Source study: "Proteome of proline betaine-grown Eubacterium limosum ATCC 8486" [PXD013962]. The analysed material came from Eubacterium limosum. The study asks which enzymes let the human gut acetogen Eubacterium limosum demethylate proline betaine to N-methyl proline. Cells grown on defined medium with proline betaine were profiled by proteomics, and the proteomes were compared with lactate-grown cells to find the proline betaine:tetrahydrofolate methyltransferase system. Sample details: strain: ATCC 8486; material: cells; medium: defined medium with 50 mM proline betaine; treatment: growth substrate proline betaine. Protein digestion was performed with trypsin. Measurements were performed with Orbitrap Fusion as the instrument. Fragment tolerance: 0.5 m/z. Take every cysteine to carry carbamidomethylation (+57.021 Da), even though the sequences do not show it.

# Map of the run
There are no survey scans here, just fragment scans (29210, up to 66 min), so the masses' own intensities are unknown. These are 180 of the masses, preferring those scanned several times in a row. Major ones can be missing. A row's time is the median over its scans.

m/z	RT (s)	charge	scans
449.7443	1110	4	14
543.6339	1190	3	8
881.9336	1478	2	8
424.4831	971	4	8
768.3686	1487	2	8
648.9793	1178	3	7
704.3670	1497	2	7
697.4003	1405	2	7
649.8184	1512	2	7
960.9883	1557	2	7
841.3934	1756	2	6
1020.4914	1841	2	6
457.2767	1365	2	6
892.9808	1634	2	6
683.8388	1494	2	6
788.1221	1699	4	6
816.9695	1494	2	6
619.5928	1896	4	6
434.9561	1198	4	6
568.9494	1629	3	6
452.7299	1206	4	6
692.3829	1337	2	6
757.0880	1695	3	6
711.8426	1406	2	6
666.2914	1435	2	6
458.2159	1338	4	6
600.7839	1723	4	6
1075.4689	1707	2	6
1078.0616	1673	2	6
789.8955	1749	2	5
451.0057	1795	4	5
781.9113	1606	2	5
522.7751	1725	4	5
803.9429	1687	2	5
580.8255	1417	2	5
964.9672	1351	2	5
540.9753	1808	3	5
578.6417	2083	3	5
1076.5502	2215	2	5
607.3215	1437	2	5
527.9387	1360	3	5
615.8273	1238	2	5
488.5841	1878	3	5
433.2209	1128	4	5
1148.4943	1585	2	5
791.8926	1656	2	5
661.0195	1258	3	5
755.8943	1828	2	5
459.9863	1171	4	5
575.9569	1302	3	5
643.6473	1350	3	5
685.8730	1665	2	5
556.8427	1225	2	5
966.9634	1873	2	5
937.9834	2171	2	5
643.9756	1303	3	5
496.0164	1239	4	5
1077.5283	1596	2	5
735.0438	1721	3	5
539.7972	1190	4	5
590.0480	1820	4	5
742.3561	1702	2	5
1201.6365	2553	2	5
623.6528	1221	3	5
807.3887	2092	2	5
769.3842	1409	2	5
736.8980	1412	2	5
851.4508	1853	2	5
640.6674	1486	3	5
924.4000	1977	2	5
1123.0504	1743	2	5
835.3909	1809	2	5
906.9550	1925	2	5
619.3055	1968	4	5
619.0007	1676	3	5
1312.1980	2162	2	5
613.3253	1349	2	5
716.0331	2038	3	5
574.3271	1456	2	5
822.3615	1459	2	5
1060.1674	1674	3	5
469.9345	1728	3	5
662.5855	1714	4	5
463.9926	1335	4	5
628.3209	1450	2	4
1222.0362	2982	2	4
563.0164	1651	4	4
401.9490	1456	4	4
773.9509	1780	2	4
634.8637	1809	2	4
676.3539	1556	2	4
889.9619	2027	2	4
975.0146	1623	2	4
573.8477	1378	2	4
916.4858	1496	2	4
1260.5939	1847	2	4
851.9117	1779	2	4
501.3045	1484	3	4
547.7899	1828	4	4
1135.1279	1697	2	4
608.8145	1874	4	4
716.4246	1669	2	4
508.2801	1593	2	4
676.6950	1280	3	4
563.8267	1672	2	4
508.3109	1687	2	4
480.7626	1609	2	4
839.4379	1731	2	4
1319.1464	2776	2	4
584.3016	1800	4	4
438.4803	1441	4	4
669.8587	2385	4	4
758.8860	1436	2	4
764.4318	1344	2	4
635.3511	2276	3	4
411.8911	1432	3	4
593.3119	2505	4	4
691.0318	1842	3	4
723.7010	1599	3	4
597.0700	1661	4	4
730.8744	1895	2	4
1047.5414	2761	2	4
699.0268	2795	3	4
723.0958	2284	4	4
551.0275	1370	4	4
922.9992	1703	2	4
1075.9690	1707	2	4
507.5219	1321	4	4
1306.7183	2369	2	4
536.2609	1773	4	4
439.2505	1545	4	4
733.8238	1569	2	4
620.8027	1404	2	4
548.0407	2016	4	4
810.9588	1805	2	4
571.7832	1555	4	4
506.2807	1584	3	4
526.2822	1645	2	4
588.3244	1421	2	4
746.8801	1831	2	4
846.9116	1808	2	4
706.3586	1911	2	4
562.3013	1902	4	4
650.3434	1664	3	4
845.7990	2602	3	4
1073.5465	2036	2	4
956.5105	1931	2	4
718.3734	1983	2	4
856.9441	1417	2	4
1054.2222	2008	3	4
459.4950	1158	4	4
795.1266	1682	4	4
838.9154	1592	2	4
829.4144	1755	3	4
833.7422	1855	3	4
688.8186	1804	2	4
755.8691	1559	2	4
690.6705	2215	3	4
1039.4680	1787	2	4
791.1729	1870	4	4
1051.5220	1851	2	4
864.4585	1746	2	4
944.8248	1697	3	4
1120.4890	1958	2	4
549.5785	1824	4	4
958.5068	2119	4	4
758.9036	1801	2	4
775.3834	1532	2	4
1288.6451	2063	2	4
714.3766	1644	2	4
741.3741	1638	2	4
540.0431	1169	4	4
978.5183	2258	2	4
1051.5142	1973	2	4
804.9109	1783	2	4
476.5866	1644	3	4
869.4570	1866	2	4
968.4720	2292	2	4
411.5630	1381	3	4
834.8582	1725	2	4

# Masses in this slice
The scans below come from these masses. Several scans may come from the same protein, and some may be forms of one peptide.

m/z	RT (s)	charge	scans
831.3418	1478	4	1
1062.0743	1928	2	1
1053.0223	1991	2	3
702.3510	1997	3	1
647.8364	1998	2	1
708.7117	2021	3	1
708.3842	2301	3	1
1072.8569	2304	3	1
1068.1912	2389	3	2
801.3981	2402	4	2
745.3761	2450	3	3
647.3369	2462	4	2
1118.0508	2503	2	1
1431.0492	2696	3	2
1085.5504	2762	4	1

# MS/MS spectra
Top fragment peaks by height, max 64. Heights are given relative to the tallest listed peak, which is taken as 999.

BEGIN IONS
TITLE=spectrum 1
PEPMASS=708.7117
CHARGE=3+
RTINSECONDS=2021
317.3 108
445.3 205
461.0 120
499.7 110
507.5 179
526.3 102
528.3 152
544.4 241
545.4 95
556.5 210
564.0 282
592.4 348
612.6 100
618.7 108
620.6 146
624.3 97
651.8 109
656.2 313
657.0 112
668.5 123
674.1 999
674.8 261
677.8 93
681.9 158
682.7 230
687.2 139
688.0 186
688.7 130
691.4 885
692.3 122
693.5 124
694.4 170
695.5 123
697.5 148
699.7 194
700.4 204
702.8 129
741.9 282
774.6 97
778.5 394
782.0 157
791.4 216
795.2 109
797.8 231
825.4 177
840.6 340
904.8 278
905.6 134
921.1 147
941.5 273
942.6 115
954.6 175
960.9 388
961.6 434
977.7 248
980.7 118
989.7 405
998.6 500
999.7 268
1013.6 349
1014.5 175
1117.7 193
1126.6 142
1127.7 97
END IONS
Labelled peaks:
y3	317.3
y4	445.3
b9²⁺	507.5
y5-H2O	526.3
b5	528.3
y5	544.4
y5 isotope	545.4
y10²⁺	556.5
b10²⁺	564.0
b11²⁺	592.4
b12²⁺	674.1
y6	691.4
y6 isotope	692.3
y7	778.5
b15²⁺	840.6
b16²⁺	904.8
y16²⁺	921.1
y8	941.5
y8 isotope	942.6
b17²⁺	960.9
y17²⁺	977.7
b18-H2O²⁺	980.7
b18²⁺	989.7
y9	998.6
y9 isotope	999.7
b10	1126.6
b10 isotope	1127.7
Plausible peptides: {"VALN[Deamidated]EKDEIIGYSFVQLGK": "probable"}
From: NifU homolog involved in Fe-S cluster formation (B2M23_11430, A0AAC9W3I2)

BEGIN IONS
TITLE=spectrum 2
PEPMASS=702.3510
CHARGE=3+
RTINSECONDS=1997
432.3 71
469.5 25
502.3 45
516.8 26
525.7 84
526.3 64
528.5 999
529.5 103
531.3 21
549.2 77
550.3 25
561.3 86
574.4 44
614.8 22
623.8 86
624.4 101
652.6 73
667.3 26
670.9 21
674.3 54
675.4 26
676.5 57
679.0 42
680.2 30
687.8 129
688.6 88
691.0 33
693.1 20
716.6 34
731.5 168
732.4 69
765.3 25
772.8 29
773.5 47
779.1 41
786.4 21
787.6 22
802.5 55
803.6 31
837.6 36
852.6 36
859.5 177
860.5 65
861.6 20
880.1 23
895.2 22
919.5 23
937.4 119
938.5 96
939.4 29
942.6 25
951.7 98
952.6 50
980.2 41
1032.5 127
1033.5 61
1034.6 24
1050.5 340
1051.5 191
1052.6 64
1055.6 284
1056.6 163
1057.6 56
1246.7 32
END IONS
Labelled peaks:
y4	432.3
b10²⁺	525.7
y11²⁺	528.5
b5-H2O	531.3
b5	549.2
b5 isotope	550.3
y5	561.3
b11²⁺	574.4
b12²⁺	623.8
y14²⁺	670.9
b14²⁺	687.8
y7	731.5
y7 isotope	732.4
b7	765.3
y16²⁺	779.1
y8	802.5
y8 isotope	803.6
y17²⁺	852.6
y9	859.5
y9 isotope	860.5
b9-H2O	919.5
b9	937.4
b19²⁺	951.7
b10-H2O	1032.5
b10	1050.5
b10 isotope	1051.5
y11	1055.6
y11 isotope	1056.6
b12	1246.7
Plausible peptides: {"TQTAFSEDGLPVGAGLEDLGK": "confident"}
From: NifU homolog involved in Fe-S cluster formation (B2M23_11430, A0AAC9W3I2)

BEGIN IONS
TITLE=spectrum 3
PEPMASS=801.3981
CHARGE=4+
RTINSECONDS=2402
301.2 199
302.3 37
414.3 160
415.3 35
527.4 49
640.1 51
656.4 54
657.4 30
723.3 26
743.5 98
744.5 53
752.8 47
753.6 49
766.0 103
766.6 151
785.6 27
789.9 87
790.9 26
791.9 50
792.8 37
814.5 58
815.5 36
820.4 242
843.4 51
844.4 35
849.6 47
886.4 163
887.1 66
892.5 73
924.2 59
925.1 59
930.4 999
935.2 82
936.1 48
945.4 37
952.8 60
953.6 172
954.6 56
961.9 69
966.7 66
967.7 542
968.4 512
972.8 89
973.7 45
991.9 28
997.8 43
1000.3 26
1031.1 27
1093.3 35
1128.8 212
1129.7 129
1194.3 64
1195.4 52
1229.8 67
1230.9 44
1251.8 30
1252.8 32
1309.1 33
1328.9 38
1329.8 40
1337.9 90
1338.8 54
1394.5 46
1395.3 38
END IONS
Labelled peaks:
y3	301.2
y4	414.3
y4 isotope	415.3
y7	743.5
y7 isotope	744.5
y8	814.5
y8 isotope	815.5
b16-H2O²⁺	820.4
y27³⁺	935.2
b9	953.6
b9 isotope	954.6
y28³⁺	972.8
b21²⁺	1093.3
b22²⁺	1128.8
b23²⁺	1194.3
b24²⁺	1229.8
y26²⁺ or b26²⁺	1337.9
Plausible peptides: {"DGIIQEALIETIGCSGMTHSAAMASEILPGK picked at isotope +2": "confident"}
From: NifU homolog involved in Fe-S cluster formation (B2M23_11430, A0AAC9W3I2)

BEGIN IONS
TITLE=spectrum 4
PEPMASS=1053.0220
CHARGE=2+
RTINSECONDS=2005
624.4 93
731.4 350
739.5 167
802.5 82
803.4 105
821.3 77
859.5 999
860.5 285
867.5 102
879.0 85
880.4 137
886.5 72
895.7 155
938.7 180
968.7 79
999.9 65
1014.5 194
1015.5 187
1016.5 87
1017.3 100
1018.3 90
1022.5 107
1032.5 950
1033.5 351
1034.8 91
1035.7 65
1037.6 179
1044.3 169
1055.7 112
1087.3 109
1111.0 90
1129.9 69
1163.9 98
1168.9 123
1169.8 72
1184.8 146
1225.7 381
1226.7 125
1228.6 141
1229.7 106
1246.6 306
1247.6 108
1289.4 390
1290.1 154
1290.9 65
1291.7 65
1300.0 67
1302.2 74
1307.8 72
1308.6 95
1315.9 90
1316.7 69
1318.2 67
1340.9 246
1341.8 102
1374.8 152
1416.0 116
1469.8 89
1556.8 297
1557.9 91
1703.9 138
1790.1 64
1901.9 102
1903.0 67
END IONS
Same neutral mass as scan 2, in a different charge state and at about the same time. Recurring here: scan 2's b12, y7, y8, y9 and y11.
Labelled peaks:
y7	731.4
y8	802.5
y9	859.5
y9 isotope	860.5
y18-H2O²⁺	879.0
b8	880.4
y19²⁺	938.7
b10-H2O	1032.5
b10-H2O isotope	1033.5
y11-H2O	1037.6
parent-H2O²⁺	1044.3
y11	1055.7
y13	1225.7
y13 isotope	1226.7
b12-H2O	1228.6
b12-H2O isotope	1229.7
b12	1246.6
b12 isotope	1247.6
y14	1340.9
y14 isotope	1341.8
b14	1374.8
y15	1469.8
y16	1556.8
y16 isotope	1557.9
y17	1703.9
b19	1901.9
b19 isotope	1903.0
Plausible peptides: {"TQTAFSEDGLPVGAGLEDLGK": "confident"}
From: NifU homolog involved in Fe-S cluster formation (B2M23_11430, A0AAC9W3I2)

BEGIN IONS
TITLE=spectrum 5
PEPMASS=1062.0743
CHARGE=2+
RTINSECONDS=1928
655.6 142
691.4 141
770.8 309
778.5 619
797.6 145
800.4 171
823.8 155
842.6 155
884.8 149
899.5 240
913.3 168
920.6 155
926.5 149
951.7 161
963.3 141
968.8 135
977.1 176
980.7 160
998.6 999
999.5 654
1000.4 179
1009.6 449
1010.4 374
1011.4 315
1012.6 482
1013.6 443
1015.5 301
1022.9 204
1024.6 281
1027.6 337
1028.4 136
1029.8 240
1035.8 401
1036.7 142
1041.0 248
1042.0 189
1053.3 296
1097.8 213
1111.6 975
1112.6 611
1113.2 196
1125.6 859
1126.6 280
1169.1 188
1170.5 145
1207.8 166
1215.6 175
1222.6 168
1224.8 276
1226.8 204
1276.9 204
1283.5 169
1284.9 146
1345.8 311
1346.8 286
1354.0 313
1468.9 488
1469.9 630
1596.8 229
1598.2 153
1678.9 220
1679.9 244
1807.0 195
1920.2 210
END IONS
Relative to scan 1, this peptide measures about 0.98 Da lighter. Recurring here: that scan's y6, y7 and y9.
Labelled peaks:
b6	655.6
y6	691.4
y7	778.5
b8	899.5
y16²⁺	920.6
y17²⁺	977.1
y9	998.6
y9 isotope	999.5
b9	1012.6
parent-H2O²⁺	1053.3
y10	1111.6
y10 isotope	1112.6
b10	1125.6
b10 isotope	1126.6
y11-NH3	1207.8
y11	1224.8
b12	1345.8
b12 isotope	1346.8
y12	1354.0
y13	1468.9
b15	1678.9
b15 isotope	1679.9
b16	1807.0
b17	1920.2
Plausible peptides: {"VALNEKDEIIGYSFVQLGK": "confident"}
From: NifU homolog involved in Fe-S cluster formation (B2M23_11430, A0AAC9W3I2)

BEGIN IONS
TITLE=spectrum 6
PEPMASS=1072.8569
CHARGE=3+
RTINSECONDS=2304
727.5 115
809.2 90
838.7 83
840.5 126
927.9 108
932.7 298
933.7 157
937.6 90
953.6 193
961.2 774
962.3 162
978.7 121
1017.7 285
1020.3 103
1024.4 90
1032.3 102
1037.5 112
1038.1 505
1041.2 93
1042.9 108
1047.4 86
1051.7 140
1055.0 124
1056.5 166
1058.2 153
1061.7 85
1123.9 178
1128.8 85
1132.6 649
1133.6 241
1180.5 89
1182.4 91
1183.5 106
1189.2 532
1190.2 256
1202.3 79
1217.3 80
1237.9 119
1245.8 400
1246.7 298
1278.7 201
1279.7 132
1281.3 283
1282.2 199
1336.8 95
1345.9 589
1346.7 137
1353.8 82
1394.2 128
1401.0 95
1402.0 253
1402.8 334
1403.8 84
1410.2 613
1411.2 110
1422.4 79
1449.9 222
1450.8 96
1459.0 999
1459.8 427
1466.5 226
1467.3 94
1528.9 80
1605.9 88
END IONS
Labelled peaks:
y9	961.2
y9 isotope	962.3
y20²⁺	1017.7
y10	1032.3
b22²⁺	1128.8
y22²⁺	1132.6
b11	1183.5
y23²⁺	1189.2
b23²⁺	1202.3
y24²⁺	1245.8
y25²⁺ or b25²⁺	1281.3
y26²⁺ or b26²⁺	1345.9
b27²⁺	1402.0
b28²⁺	1459.0
Plausible peptides: {"DGIIQEALIETIGCSGMTHSAAM[Oxidation]ASEILPGK": "probable", "DGIIQEALIETIGCSGM[Oxidation]THSAAMASEILPGK": "unlikely"}
From: NifU homolog involved in Fe-S cluster formation (B2M23_11430, A0AAC9W3I2)

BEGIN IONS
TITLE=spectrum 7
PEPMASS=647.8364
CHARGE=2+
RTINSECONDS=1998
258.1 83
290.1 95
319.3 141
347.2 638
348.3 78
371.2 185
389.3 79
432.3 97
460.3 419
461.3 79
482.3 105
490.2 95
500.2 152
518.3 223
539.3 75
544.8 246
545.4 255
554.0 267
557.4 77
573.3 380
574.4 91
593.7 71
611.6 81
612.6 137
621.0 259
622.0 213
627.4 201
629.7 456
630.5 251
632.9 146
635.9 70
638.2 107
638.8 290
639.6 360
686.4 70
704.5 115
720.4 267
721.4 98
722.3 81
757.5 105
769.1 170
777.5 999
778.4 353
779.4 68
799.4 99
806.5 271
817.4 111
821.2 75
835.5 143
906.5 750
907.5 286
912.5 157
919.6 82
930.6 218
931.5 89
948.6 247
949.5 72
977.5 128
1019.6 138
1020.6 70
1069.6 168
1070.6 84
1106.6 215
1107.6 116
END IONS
Labelled peaks:
b3-H2O	258.1
y2	290.1
y3	347.2
b4-H2O	371.2
b4	389.3
y4	460.3
y4 isotope	461.3
a5	490.2
b5-H2O	500.2
b5	518.3
y10²⁺	554.0
b6-H2O	557.4
y5	573.3
y5 isotope	574.4
parent-H2O²⁺	638.8
y6	720.4
y6 isotope	721.4
y7	777.5
y7 isotope	778.4
b8-H2O	817.4
b8	835.5
y8	906.5
y8 isotope	907.5
b9-H2O	930.6
b9-H2O isotope	931.5
b9	948.6
b9 isotope	949.5
y9	1019.6
y9 isotope	1020.6
y10	1106.6
y10 isotope	1107.6
Plausible peptides: {"TSSIEGFLLGDR": "confident"}
From: Sodium/proline symporter (putP, A0AAC9QW42)

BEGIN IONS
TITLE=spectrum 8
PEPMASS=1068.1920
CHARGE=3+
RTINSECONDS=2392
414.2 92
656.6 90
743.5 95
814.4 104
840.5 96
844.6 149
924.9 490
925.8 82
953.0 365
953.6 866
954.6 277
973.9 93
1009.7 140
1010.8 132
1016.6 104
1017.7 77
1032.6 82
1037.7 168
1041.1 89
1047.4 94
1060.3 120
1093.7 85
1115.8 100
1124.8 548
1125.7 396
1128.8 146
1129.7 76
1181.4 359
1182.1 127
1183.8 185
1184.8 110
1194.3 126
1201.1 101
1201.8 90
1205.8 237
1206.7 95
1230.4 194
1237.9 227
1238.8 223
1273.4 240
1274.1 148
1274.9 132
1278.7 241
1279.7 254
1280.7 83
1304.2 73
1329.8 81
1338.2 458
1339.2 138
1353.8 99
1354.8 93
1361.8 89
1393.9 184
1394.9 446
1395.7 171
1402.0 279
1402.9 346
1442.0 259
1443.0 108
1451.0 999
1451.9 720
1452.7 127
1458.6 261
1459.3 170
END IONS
Labelled peaks:
y4	414.2
y7	743.5
y8	814.4
b8	840.5
y17²⁺	844.6
y18²⁺	924.9
y19²⁺	953.0
b9	953.6
b9 isotope	954.6
y20²⁺	1009.7
y10	1016.6
y10 isotope	1017.7
y21²⁺	1060.3
y22²⁺	1124.8
b22²⁺	1128.8
y23²⁺	1181.4
b11	1183.8
b11 isotope	1184.8
b23²⁺	1194.3
y24²⁺	1237.9
y25²⁺ or b25²⁺	1273.4
b12-H2O	1278.7
b12-NH3	1279.7
b12-NH3 isotope	1280.7
b13	1353.8
b13 isotope	1354.8
y27²⁺	1402.0
b28²⁺	1451.0
y28²⁺	1458.6
Plausible peptides: {"DGIIQEALIETIGCSGMTHSAAMASEILPGK picked at isotope +2": "likely", "DGIIQ[Deamidated]EALIETIGCSGMTHSAAMASEILPGK picked at isotope +1": "unlikely"}
From: NifU homolog involved in Fe-S cluster formation (B2M23_11430, A0AAC9W3I2)

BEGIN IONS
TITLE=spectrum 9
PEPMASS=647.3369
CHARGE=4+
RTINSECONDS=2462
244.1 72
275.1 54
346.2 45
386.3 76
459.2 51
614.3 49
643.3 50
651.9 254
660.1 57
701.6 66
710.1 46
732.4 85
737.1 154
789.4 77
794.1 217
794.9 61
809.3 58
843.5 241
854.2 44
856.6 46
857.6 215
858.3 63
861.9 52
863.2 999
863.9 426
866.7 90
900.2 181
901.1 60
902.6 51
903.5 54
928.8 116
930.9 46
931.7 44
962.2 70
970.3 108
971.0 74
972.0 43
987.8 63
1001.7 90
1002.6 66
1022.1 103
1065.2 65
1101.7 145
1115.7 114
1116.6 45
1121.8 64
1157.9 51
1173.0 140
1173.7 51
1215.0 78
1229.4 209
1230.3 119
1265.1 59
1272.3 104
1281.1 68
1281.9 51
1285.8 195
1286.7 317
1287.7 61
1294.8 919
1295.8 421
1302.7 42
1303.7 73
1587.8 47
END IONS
Labelled peaks: nothing assigned
Plausible peptides: not identified

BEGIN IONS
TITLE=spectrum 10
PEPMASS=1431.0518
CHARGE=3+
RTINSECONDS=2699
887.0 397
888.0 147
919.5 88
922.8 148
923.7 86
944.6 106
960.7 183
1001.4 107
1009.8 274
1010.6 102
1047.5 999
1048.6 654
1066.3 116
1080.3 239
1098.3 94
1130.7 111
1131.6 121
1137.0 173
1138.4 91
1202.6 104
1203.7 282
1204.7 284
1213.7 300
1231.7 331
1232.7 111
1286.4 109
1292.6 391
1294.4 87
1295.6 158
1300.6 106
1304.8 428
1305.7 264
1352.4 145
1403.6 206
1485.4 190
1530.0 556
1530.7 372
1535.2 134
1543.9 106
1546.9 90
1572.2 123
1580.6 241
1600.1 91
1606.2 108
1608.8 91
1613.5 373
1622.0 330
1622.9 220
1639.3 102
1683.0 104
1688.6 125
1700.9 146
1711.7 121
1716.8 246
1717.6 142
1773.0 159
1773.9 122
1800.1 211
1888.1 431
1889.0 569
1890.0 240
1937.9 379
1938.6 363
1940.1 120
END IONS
Labelled peaks: nothing assigned
Plausible peptides: unidentified

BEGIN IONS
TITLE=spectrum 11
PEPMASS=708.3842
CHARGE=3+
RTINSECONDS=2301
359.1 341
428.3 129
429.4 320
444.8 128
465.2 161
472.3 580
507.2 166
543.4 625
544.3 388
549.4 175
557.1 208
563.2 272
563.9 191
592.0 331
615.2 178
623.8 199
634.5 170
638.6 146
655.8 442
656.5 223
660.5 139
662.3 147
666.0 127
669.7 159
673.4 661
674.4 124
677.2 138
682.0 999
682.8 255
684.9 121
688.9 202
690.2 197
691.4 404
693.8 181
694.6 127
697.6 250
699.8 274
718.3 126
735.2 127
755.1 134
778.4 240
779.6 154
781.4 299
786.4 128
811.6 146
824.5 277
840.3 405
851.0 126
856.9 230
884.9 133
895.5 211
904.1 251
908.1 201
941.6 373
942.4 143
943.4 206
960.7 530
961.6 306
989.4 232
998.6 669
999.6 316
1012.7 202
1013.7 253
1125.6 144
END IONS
The same neutral mass as scan 5, in a different charge state, but 6 min later. The peaks in common include that scan's b10, y6, y7 and y9.
Labelled peaks:
y4-NH3	428.3
b9²⁺	507.2
b10²⁺	563.2
b11²⁺	592.0
b12²⁺ or y6-H2O	673.4
y6	691.4
y13²⁺	735.2
y7	778.4
y7 isotope	779.6
b15²⁺	840.3
b16²⁺	904.1
y8	941.6
y8 isotope	942.4
b17²⁺	960.7
b18²⁺	989.4
y9	998.6
y9 isotope	999.6
y18²⁺ or b9	1012.7
b10	1125.6
Plausible peptides: {"VALNEKDEIIGYSFVQLGK": "confident"}
From: NifU homolog involved in Fe-S cluster formation (B2M23_11430, A0AAC9W3I2)

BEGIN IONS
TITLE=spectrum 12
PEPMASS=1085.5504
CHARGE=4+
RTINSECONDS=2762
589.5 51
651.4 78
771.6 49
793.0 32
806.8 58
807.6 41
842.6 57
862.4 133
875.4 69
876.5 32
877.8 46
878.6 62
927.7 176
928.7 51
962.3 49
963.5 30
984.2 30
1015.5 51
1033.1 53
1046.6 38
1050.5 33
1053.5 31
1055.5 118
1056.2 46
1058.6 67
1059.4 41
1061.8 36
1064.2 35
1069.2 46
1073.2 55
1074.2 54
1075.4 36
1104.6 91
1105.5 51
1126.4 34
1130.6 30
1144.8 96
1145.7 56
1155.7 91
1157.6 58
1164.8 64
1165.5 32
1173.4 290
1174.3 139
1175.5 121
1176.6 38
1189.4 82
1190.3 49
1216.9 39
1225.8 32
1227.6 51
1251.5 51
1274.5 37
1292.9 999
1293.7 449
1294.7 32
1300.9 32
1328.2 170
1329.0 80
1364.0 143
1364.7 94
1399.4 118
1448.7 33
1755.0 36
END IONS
Labelled peaks: nothing assigned
Plausible peptides: unknown

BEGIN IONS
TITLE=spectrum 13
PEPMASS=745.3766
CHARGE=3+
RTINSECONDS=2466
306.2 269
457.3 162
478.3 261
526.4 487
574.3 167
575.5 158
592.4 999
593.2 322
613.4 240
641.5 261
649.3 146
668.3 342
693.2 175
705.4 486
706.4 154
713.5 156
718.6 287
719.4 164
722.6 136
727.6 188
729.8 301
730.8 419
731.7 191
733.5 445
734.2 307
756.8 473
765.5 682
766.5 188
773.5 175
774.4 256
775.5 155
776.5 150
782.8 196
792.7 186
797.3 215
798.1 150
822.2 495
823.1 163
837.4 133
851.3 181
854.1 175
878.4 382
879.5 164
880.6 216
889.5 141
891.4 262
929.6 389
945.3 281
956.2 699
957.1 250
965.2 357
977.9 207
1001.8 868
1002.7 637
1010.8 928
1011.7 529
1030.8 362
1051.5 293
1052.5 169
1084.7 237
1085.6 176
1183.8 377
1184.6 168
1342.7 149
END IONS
Labelled peaks:
y2	306.2
b4	457.3
y4	478.3
y9²⁺	526.4
y5-H2O	574.3
y5	592.4
y5 isotope	593.2
a6	613.4
b6	641.5
y6	705.4
y6 isotope	706.4
b13²⁺	729.8
b14²⁺	765.5
y14²⁺	797.3
b15²⁺	822.2
y15²⁺	854.1
y16-H2O²⁺	880.6
y16²⁺	889.5
y8	891.4
b17²⁺	929.6
b18-H2O²⁺	956.2
b18²⁺	965.2
y18²⁺	1010.8
b19²⁺	1030.8
y9	1051.5
y9 isotope	1052.5
b10	1084.7
b10 isotope	1085.6
b11	1183.8
b11 isotope	1184.6
Plausible peptides: {"TILEALNTDLVCDAINTAMR": "confident"}
From: NifU homolog involved in Fe-S cluster formation (B2M23_11430, A0AAC9W3I2)

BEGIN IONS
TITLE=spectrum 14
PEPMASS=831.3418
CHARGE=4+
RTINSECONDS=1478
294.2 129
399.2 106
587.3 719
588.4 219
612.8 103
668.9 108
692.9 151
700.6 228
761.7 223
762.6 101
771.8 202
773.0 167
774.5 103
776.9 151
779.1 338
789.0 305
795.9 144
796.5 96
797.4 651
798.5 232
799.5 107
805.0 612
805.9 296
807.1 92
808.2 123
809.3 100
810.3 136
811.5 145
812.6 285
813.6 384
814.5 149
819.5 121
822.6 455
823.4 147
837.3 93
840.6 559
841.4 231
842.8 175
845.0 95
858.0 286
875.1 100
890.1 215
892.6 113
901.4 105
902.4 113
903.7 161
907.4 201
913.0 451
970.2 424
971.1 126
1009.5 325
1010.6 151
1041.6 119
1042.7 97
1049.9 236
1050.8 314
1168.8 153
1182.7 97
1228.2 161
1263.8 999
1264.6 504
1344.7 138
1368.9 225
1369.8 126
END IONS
Labelled peaks:
y5²⁺	294.2
y7²⁺	399.2
y5	587.3
y5 isotope	588.4
b10²⁺	612.8
y12²⁺	668.9
b11²⁺	692.9
y19³⁺ or y6	700.6
y14²⁺	761.7
y7	797.4
y7 isotope	798.5
y15²⁺	805.0
b13²⁺	822.6
y16²⁺	840.6
b22³⁺	842.8
b14²⁺	858.0
y17²⁺	890.1
b15-H2O²⁺ or y24³⁺	892.6
b15²⁺	901.4
b24³⁺	913.0
y18²⁺	970.2
y19²⁺	1049.9
b18²⁺	1050.8
b21²⁺	1228.2
b22²⁺	1263.8
b24²⁺	1368.9
Plausible peptides: {"MEYSHEVNSM[Oxidation]CCVASNANHGCAPIPEEGR": "possible", "M[Oxidation]EYSHEVNSMCCVASNANHGCAPIPEEGR": "possible"}
From: NifU homolog involved in Fe-S cluster formation (B2M23_11430, A0AAC9W3I2)

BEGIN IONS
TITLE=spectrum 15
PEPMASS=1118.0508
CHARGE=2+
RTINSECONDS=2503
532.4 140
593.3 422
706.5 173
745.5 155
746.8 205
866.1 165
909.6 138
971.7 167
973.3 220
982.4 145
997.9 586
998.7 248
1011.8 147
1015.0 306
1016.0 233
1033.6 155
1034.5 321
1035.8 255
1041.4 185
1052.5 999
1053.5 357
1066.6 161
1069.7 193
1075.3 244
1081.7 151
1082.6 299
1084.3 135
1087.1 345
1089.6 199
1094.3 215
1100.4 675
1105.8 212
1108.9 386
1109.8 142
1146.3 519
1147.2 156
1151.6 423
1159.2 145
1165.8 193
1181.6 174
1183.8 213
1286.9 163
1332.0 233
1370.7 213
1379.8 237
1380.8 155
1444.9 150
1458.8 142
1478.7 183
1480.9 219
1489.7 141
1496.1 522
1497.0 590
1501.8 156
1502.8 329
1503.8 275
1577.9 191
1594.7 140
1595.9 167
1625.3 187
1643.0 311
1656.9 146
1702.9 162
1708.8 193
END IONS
Labelled peaks:
y5	593.3
y6	706.5
b9	971.7
y9	1052.5
y9 isotope	1053.5
b10-H2O	1066.6
parent-H2O²⁺	1108.9
y10	1151.6
b11-H2O	1165.8
b11	1183.8
y12	1379.8
y12 isotope	1380.8
b13	1458.8
y13	1480.9
y14	1594.7
y14 isotope	1595.9
b15	1643.0
Plausible peptides: {"TILEALNTDLVCDAIN[Deamidated]TAMR": "probable"}
From: NifU homolog involved in Fe-S cluster formation (B2M23_11430, A0AAC9W3I2)

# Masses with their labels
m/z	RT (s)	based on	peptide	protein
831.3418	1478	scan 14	MEYSHEVNSM[Oxidation]CCVASNANHGCAPIPEEGR (site uncertain)	NifU homolog involved in Fe-S cluster formation (A0AAC9W3I2)
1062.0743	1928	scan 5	VALNEKDEIIGYSFVQLGK	NifU homolog involved in Fe-S cluster formation (A0AAC9W3I2)
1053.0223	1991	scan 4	TQTAFSEDGLPVGAGLEDLGK	NifU homolog involved in Fe-S cluster formation (A0AAC9W3I2)
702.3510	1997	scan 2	TQTAFSEDGLPVGAGLEDLGK	NifU homolog involved in Fe-S cluster formation (A0AAC9W3I2)
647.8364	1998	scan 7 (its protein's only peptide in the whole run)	TSSIEGFLLGDR	putP (rests on one peptide)
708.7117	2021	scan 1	VALN[Deamidated]EKDEIIGYSFVQLGK	NifU homolog involved in Fe-S cluster formation (A0AAC9W3I2)
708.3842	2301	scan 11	VALNEKDEIIGYSFVQLGK	NifU homolog involved in Fe-S cluster formation (A0AAC9W3I2)
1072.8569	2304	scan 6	DGIIQEALIETIGCSGMTHSAAM[Oxidation]ASEILPGK (site uncertain)	NifU homolog involved in Fe-S cluster formation (A0AAC9W3I2)
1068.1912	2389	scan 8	DGIIQEALIETIGCSGMTHSAAMASEILPGK picked at isotope +2 (uncertain)	NifU homolog involved in Fe-S cluster formation (A0AAC9W3I2)
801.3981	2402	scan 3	DGIIQEALIETIGCSGMTHSAAMASEILPGK picked at isotope +2	NifU homolog involved in Fe-S cluster formation (A0AAC9W3I2)
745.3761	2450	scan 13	TILEALNTDLVCDAINTAMR	NifU homolog involved in Fe-S cluster formation (A0AAC9W3I2)
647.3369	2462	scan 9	unknown	-
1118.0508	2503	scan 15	TILEALNTDLVCDAIN[Deamidated]TAMR	NifU homolog involved in Fe-S cluster formation (A0AAC9W3I2)
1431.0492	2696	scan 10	unknown	-
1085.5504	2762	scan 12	unknown	-

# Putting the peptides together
- Scans 1, 2, 3, 4, 5, 6, 8, 11, 13, 14 and 15: 5 peptides of NifU homolog involved in Fe-S cluster formation (B2M23_11430, A0AAC9W3I2). These scans cover residues 1-29, 64-114, 125-145 and 175-193 of its 230 residues.